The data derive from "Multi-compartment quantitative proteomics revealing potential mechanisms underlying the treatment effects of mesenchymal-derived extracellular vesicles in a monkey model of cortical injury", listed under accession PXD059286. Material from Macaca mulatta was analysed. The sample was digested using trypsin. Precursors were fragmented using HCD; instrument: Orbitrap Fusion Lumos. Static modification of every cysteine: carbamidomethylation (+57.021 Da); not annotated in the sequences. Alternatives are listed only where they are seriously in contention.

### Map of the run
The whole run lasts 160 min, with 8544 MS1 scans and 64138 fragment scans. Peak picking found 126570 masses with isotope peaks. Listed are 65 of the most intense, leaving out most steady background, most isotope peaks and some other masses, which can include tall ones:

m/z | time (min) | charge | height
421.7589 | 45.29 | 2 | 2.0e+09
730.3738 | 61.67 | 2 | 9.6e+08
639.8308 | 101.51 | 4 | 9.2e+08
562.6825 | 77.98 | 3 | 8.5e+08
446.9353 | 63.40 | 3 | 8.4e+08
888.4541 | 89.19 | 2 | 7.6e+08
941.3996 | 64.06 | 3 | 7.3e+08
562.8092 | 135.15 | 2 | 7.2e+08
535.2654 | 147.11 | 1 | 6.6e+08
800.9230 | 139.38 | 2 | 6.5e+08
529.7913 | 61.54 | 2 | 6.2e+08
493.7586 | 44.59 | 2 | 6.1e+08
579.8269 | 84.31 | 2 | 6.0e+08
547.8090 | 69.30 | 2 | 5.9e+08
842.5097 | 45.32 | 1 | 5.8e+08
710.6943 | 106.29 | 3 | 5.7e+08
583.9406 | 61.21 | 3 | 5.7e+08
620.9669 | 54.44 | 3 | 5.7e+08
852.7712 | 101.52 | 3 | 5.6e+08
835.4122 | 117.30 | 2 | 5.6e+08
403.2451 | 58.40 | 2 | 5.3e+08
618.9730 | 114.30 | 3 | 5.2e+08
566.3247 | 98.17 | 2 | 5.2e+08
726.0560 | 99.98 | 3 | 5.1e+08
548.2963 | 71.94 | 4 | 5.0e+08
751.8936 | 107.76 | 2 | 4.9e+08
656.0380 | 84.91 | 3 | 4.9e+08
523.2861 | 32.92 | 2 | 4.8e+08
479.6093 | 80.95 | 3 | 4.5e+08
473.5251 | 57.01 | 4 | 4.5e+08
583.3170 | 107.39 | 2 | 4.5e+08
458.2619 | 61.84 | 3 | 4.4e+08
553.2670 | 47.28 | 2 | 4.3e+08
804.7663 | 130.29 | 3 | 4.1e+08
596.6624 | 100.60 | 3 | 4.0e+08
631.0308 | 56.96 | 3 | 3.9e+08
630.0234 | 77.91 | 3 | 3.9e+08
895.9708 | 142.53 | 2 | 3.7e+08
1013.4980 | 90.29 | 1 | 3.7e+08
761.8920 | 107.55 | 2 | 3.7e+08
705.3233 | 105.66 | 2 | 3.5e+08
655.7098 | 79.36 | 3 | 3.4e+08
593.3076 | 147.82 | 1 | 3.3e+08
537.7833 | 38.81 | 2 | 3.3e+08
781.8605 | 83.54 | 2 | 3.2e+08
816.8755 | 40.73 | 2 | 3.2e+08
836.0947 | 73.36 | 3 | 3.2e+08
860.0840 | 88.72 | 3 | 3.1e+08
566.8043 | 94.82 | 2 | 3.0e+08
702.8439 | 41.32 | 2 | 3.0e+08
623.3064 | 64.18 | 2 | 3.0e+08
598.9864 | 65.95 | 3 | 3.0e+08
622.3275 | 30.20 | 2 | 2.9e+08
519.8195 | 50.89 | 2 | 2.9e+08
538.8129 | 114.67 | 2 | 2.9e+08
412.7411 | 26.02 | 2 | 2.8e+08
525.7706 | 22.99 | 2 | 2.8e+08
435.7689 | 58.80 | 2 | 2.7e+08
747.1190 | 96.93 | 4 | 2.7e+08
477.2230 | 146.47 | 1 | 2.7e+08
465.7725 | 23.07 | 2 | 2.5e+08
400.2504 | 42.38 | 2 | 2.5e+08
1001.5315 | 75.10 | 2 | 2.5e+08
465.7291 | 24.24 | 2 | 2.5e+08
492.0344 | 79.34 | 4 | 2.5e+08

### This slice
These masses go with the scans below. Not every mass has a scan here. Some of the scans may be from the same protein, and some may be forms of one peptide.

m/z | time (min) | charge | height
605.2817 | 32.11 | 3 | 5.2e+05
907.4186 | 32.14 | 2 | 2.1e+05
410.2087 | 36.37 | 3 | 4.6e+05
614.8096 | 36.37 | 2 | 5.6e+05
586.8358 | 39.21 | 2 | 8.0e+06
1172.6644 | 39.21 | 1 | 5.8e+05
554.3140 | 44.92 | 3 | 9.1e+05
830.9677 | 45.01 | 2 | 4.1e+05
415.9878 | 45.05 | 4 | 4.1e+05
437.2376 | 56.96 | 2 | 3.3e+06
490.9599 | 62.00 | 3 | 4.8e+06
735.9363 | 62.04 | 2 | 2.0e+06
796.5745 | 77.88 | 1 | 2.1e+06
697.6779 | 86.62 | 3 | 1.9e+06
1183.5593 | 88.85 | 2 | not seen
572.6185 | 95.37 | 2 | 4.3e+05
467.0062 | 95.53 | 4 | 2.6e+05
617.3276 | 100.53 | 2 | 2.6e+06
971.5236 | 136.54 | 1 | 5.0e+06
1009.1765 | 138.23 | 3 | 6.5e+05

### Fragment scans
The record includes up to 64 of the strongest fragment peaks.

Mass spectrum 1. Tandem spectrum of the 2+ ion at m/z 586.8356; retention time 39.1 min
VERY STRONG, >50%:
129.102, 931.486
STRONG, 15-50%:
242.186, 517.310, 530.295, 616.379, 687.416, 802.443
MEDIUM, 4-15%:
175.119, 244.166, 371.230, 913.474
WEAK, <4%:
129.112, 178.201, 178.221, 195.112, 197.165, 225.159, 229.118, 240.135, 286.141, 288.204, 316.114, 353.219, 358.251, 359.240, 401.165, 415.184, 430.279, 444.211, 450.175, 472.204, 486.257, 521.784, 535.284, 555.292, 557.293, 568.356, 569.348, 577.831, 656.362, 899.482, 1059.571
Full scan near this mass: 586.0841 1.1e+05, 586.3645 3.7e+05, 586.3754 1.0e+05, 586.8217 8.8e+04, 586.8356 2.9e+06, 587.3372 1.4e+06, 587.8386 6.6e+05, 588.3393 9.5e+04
Sequence: LKEDAVSAALR - firm, 99%
Protein: Lumican (LUM, F6PRP0)
Matched peaks:
175.119 y(1)
288.204 y(2)
359.240 y(3)
430.279 y(4)
517.310 y(5)
616.379 y(6)
687.416 y(7)
802.443 y(8)
931.486 y(9)
1059.571 y(10)
530.295 y(10)++
242.186 b(2)
371.230 b(3)
486.257 b(4)
557.293 b(5)
656.362 b(6)
913.474 y(9)-H2O
521.784 y(10)-NH3++
225.159 b(2)-NH3
353.219 b(3)-H2O
577.831 parent-H2O++
286.141 int. DAV
316.114 int. EDA
415.184 int. EDAV
444.211 int. KEDA
129.112 Imm-R

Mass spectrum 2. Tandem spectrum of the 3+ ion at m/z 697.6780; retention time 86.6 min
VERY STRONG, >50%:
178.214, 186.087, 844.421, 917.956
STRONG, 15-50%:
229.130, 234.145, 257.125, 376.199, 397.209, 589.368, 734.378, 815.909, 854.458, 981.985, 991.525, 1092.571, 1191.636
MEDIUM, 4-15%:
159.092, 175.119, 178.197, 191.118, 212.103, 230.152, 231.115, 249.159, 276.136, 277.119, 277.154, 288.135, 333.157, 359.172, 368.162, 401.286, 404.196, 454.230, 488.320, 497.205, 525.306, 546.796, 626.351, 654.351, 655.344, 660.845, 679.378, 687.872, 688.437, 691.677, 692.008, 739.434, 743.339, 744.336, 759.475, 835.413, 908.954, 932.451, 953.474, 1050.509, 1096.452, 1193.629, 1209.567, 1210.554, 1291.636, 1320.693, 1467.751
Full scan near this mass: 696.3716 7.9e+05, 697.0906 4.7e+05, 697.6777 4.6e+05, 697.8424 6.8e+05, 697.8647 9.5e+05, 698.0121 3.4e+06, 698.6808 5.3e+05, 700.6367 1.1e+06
Sequence: GAGAFGYFEVTHDITKYSK - firm, 99%
Protein: Catalase (EGK_06360, A0A8J8Y0E8)
Matched peaks:
234.145 y(2)
397.209 y(3)
525.306 y(4)
626.351 y(5)
739.434 y(6)
854.458 y(7)
991.525 y(8)
1092.571 y(9)
1191.636 y(10)
660.845 y(11)++
1467.751 y(12)
734.378 y(12)++
815.909 y(13)++
844.421 y(14)++
917.956 y(15)++
953.474 y(16)++
981.985 y(17)++
186.087 b(3)
257.125 b(4)
404.196 b(5)
835.413 y(14)-H2O++
908.954 y(15)-H2O++
229.130 a(4)
376.199 a(5)
691.677 parent-H2O+++
692.008 parent-NH3+++
230.152 int. TK
276.136 int. GAF
277.119 int. FE
333.157 int. GAFG
368.162 int. FGY
497.205 int. GYFE

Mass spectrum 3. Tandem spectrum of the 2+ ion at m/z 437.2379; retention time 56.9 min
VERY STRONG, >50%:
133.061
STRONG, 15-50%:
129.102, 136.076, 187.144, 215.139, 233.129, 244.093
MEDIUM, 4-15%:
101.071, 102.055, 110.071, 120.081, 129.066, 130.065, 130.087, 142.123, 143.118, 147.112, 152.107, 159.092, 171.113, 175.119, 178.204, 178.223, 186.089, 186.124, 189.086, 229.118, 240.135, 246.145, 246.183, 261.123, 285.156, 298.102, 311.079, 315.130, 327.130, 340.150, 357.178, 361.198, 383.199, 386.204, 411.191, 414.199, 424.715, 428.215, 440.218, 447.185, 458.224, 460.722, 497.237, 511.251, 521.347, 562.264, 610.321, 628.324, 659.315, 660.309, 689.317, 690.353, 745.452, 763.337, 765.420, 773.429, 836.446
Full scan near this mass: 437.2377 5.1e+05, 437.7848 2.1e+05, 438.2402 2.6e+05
Sequence: VANEITLN - good, 95%
Protein: Lumican (LUM, F6PRP0)
Matched peaks:
133.061 y(1)
246.145 y(2)
171.113 b(2)
285.156 b(3)
414.199 b(4)
628.324 b(6)
229.118 y(2)-NH3
610.321 b(6)-H2O
143.118 a(2)
386.204 a(4)
315.130 int. ANE
357.178 int. NEI
428.215 int. ANEI
458.224 int. NEIT
102.055 Imm-E

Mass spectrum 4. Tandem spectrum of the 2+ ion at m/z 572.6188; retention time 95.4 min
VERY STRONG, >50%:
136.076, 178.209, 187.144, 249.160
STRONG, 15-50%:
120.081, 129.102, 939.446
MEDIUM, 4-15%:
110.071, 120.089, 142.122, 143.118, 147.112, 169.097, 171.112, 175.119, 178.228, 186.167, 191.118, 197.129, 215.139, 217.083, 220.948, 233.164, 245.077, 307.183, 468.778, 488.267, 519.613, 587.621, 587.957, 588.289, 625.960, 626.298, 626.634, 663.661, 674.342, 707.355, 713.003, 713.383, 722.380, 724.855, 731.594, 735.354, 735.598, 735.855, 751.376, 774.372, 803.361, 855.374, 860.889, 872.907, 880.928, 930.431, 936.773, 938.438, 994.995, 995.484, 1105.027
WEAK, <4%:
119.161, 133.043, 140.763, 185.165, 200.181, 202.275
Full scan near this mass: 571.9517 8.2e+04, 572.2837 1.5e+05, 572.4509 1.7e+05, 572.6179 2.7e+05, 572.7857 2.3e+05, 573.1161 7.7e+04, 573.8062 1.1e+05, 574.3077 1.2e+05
Sequence: no peptide assigned

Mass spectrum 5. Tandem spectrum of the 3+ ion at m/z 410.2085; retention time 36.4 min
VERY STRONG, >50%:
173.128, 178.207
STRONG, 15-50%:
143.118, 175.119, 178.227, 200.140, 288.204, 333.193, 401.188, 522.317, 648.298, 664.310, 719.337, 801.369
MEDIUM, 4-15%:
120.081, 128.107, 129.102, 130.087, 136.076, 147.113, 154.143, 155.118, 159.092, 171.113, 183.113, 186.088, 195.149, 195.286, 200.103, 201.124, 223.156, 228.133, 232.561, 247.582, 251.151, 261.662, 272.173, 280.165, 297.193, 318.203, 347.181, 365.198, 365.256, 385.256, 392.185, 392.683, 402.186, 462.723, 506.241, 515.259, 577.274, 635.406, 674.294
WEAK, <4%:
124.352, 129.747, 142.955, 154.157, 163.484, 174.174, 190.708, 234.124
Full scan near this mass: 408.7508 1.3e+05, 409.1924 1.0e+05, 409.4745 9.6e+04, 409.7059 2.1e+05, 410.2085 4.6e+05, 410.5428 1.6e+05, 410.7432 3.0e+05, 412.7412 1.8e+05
Sequence: SLNIHSCELR - firm, 99%
Protein: Lipopolysaccharide-binding protein (LBP, F6T094)
Matched peaks:
175.119 y(1)
288.204 y(2)
577.274 y(4)
664.310 y(5)
801.369 y(6)
401.188 y(6)++
201.124 b(2)
392.185 y(6)-H2O++
506.241 y(8)-NH3++
183.113 b(2)-H2O
173.128 a(2)
200.140 int. LN-CO
223.156 int. IH-CO
228.133 int. LN
251.151 int. IH

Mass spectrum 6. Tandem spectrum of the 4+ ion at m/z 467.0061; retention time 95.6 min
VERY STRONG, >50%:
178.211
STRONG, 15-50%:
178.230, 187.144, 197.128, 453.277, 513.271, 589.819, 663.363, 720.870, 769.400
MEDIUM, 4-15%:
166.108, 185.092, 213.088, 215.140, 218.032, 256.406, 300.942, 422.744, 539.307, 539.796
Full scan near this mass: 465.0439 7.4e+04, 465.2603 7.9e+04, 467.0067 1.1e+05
Sequence: ITLPDFTGDVRIPHAGR - good, 90%
Protein: Lipopolysaccharide-binding protein (LBP, F6T094)
Matched peaks:
453.277 y(8)++
539.307 y(10)++
589.819 y(11)++
663.363 y(12)++
720.870 y(13)++
769.400 y(14)++
513.271 y(14)+++
215.140 b(2)
197.128 b(2)-H2O
187.144 a(2)
185.092 int. PD-CO
213.088 int. PD

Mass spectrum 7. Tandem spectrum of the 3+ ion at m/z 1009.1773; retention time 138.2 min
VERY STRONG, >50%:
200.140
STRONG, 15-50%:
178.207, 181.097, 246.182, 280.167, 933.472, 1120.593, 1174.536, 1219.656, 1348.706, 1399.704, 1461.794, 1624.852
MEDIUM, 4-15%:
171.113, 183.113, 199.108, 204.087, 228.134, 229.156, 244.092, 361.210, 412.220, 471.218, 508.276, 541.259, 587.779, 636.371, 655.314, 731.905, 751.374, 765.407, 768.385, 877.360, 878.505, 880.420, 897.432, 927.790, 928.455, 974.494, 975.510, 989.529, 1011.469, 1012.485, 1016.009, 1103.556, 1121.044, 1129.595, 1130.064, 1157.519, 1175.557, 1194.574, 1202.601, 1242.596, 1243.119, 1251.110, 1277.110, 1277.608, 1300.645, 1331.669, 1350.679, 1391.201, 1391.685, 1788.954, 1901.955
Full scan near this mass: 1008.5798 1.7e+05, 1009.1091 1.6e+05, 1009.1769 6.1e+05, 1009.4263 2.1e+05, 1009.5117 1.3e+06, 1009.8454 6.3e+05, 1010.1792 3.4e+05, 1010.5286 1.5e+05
Sequence: NIPTVNENLENYYLEVNQLEKFDVK - firm, 99%
Protein: Lumican (LUM, F6PRP0)
Matched peaks:
246.182 y(2)
361.210 y(3)
508.276 y(4)
636.371 y(5)
765.407 y(6)
878.505 y(7)
1120.593 y(9)
1219.656 y(10)
1348.706 y(11)
1461.794 y(12)
1624.852 y(13)
1901.955 y(15)
1016.009 y(16)++
1251.110 y(20)++
1300.645 y(21)++
1399.704 y(23)++
933.472 y(23)+++
228.134 b(2)
768.385 b(7)
229.156 y(2)-NH3
989.529 y(8)-NH3
1103.556 y(9)-NH3
1331.669 y(11)-NH3
1121.044 y(18)-NH3++
1242.596 y(20)-NH3++
1391.201 y(23)-NH3++
751.374 b(7)-NH3
200.140 a(2)
171.113 int. PT-CO
181.097 int. PT-H2O
199.108 int. PT
244.092 int. NE
412.220 int. PTVN
471.218 int. NENL
541.259 int. PTVNE

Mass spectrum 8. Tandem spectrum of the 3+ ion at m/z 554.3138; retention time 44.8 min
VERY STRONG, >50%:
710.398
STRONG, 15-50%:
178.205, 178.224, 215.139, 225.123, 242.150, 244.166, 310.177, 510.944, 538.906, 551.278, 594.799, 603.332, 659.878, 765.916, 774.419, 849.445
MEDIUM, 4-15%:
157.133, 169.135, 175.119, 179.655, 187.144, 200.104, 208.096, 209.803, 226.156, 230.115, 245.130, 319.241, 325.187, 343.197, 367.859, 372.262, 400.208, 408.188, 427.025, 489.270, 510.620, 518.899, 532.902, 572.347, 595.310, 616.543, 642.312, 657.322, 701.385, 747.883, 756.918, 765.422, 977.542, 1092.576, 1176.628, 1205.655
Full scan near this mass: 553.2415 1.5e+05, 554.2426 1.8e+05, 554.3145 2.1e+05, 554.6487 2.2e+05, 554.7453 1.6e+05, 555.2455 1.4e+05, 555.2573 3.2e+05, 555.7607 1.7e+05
Sequence: IQTLLDKYNAEKPK - firm, 99%
Protein: Catalase (EGK_06360, A0A8J8Y0E8)
Matched peaks:
244.166 y(2)
372.262 y(3)
572.347 y(5)
849.445 y(7)
977.542 y(8)
489.270 y(8)++
1092.576 y(9)
1205.655 y(10)
603.332 y(10)++
659.878 y(11)++
710.398 y(12)++
774.419 y(13)++
242.150 b(2)
343.197 b(3)
226.156 y(2)-H2O
701.385 y(12)-H2O++
765.422 y(13)-H2O++
765.916 y(13)-NH3++
225.123 b(2)-NH3
325.187 b(3)-H2O
187.144 int. TL-CO
215.139 int. TL
230.115 int. QT

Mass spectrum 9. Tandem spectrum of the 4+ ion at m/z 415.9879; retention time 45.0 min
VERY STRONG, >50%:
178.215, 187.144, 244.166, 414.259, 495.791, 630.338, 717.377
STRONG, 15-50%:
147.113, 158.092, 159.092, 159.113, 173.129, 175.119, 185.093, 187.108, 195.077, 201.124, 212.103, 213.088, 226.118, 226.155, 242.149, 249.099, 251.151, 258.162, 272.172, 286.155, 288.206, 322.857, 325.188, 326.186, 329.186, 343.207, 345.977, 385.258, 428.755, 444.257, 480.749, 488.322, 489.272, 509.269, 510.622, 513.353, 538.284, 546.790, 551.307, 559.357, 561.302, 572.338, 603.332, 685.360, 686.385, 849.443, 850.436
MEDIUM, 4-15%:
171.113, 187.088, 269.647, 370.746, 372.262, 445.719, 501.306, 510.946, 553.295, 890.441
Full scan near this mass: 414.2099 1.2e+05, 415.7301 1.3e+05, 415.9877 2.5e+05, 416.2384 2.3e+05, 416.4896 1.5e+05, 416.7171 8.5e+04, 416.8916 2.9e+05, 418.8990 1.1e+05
Same neutral mass as scan 8, in a different charge state and at about the same time. The peaks in common include scan 8's b(2), y(2), y(3), y(5), y(7), y(8)++ and y(10)++.
Sequence: IQTLLDKYNAEKPK - firm, 99%
Protein: Catalase (EGK_06360, A0A8J8Y0E8)
Matched peaks:
147.113 y(1)
244.166 y(2)
372.262 y(3)
501.306 y(4)
251.151 y(4)++
572.338 y(5)
686.385 y(6)
849.443 y(7)
489.272 y(8)++
546.790 y(9)++
603.332 y(10)++
242.149 b(2)
226.155 y(2)-H2O
538.284 y(9)-NH3++
325.188 b(3)-H2O

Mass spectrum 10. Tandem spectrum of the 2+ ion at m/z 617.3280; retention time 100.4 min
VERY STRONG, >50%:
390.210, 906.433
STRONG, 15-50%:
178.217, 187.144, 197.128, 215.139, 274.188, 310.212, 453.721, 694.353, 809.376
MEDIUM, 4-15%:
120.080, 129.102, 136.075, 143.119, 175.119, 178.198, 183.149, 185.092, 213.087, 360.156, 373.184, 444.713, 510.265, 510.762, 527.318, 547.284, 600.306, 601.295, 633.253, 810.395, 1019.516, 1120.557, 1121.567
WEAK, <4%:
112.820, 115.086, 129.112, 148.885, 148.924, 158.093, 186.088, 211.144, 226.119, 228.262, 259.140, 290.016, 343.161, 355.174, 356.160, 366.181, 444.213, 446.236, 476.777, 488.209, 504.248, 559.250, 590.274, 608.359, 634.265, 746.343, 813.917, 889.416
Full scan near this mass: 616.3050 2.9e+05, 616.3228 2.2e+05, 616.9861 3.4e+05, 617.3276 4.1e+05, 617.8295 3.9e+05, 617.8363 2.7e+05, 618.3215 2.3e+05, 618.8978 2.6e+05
Sequence: ITLPDFTGDVR - firm, 99%
Protein: Lipopolysaccharide-binding protein (LBP, F6T094)
Matched peaks:
175.119 y(1)
274.188 y(2)
446.236 y(4)
547.284 y(5)
694.353 y(6)
809.376 y(7)
906.433 y(8)
453.721 y(8)++
1019.516 y(9)
510.265 y(9)++
1120.557 y(10)
215.139 b(2)
158.093 y(1)-NH3
444.713 y(8)-H2O++
197.128 b(2)-H2O
310.212 b(3)-H2O
187.144 a(2)
183.149 int. LP-CO
185.092 int. PD-CO
211.144 int. LP
213.087 int. PD
360.156 int. PDF
633.253 int. PDFTGD
120.080 Imm-F
510.762 y(9)++ iso1
1121.567 y(10) iso1

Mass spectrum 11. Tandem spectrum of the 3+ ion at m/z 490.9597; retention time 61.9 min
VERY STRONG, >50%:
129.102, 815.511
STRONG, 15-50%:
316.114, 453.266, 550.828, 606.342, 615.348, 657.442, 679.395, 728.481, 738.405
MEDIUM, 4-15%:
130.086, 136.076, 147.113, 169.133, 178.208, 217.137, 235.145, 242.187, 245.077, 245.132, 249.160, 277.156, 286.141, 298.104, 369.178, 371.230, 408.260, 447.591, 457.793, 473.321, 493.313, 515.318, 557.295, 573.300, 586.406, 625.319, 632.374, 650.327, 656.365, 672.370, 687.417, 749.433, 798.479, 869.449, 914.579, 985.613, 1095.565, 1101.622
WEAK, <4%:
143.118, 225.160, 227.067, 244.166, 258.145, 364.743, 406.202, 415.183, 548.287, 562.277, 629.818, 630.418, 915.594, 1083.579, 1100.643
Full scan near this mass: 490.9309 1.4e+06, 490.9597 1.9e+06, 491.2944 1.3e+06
Relative to scan 1, the neutral mass is about 298.20 Da heavier. Shared peaks include that scan's b(2), b(3), b(5) and b(6). Shifted by that mass: scan 1's y(1) to 473.321 (y(4) here), y(2) to 586.406 (y(5) here), y(3) to 657.442 (y(6) here), y(4) to 728.481 (y(7) here), y(5) to 815.511 (y(8) here).
Sequence: LKEDAVSAALRGLK - firm, 99%
Protein: Lumican (LUM, F6PRP0)
Matched peaks:
147.113 y(1)
473.321 y(4)
586.406 y(5)
657.442 y(6)
728.481 y(7)
364.743 y(7)++
815.511 y(8)
408.260 y(8)++
914.579 y(9)
457.793 y(9)++
985.613 y(10)
493.313 y(10)++
1100.643 y(11)
550.828 y(11)++
615.348 y(12)++
679.395 y(13)++
453.266 y(13)+++
242.187 b(2)
371.230 b(3)
557.295 b(5)
656.365 b(6)
606.342 b(12)++
129.102 y(1)-H2O
130.086 y(1)-NH3
798.479 y(8)-NH3
225.160 b(2)-NH3
227.067 int. ED-H2O
245.077 int. ED
258.145 int. KE
286.141 int. DAV
298.104 int. EDA-H2O
316.114 int. EDA
415.183 int. EDAV

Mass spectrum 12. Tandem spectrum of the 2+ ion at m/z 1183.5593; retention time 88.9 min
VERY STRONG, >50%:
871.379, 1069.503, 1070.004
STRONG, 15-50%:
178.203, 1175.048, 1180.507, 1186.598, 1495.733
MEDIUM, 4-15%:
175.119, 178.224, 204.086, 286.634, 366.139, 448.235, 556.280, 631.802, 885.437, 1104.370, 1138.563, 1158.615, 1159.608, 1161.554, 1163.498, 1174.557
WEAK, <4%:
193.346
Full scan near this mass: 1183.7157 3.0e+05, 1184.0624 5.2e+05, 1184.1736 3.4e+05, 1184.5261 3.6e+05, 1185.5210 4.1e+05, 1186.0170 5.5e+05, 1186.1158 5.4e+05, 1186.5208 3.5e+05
Sequence: LDGNRISETSLPPDMYECLR - good, 90%
Protein: Lumican (LUM, F6PRP0)
Matched peaks:
175.119 y(1)
448.235 y(3)
871.379 y(6)
1180.507 y(9)
1069.503 y(18)++
556.280 b(5)
885.437 b(8)
1186.598 b(11)
1495.733 b(14)
1163.498 y(9)-NH3
1174.557 parent-H2O++
1175.048 parent-NH3++
1070.004 y(18)++ iso1

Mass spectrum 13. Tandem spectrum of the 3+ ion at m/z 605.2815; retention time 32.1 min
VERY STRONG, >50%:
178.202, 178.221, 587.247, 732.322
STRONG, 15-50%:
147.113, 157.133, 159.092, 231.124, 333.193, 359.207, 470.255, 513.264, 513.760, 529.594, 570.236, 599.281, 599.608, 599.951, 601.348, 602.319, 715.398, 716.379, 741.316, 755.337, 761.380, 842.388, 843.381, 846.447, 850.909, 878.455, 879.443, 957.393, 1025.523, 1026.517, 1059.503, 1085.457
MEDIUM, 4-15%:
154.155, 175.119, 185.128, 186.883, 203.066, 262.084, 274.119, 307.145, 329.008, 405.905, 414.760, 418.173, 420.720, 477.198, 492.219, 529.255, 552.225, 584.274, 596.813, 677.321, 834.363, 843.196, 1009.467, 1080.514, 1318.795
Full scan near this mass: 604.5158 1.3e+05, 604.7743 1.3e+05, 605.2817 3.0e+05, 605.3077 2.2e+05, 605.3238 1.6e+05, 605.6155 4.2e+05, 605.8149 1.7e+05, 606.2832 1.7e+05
Sequence: [Acetyl]-ADSRDPASDQMKHWK - firm, 99%
Protein: Catalase (EGK_06360, A0A8J8Y0E8)
Matched peaks:
147.113 y(1)
333.193 y(2)
470.255 y(3)
1059.503 y(8)
529.255 y(13)+++
850.909 y(14)++
587.247 b(5)
755.337 b(7)
957.393 b(9)
1085.457 b(10)
741.316 b(13)++
834.363 b(14)++
420.720 y(6)-NH3++
842.388 y(14)-NH3++
732.322 b(13)-H2O++
599.281 parent-H2O+++
599.608 parent-NH3+++
159.092 Imm-W
529.594 y(13)+++ iso1

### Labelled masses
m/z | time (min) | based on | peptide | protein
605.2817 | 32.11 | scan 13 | [Acetyl]-ADSRDPASDQMKHWK | Catalase (A0A8J8Y0E8)
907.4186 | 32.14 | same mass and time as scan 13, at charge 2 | [Acetyl]-ADSRDPASDQMKHWK | Catalase (A0A8J8Y0E8)
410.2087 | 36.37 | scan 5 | SLNIHSCELR | LBP
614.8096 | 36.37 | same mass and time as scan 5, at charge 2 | SLNIHSCELR | LBP
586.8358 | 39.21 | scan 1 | LKEDAVSAALR | LUM
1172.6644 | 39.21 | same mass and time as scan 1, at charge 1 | LKEDAVSAALR | LUM
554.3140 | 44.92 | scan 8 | IQTLLDKYNAEKPK | Catalase (A0A8J8Y0E8)
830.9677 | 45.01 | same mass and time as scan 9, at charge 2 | IQTLLDKYNAEKPK | Catalase (A0A8J8Y0E8)
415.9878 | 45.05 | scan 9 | IQTLLDKYNAEKPK | Catalase (A0A8J8Y0E8)
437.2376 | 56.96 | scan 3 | VANEITLN | LUM
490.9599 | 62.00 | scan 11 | LKEDAVSAALRGLK | LUM
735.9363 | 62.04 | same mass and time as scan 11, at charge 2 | LKEDAVSAALRGLK | LUM
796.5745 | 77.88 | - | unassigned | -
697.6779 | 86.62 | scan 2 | GAGAFGYFEVTHDITKYSK | Catalase (A0A8J8Y0E8)
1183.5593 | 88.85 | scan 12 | LDGNRISETSLPPDMYECLR | LUM
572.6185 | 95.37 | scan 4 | unassigned | -
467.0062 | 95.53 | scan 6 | ITLPDFTGDVRIPHAGR | LBP
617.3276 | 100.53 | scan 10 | ITLPDFTGDVR | LBP
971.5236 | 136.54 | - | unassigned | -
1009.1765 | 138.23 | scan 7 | NIPTVNENLENYYLEVNQLEKFDVK | LUM

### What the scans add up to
- Scans 1, 3, 7, 11 and 12: 5 peptides of Lumican (LUM, F6PRP0). These scans cover residues 171-184, 268-292 and 311-338 of its 338 residues.
- Scans 2, 8, 9 and 13: 3 peptides of Catalase (EGK_06360, A0A8J8Y0E8). These scans cover residues 2-16, 78-96 and 493-506 of its 527 residues.
- Scans 5, 6 and 10: 3 peptides of Lipopolysaccharide-binding protein (LBP, F6T094). These scans cover residues 57-73 and 80-89 of its 481 residues.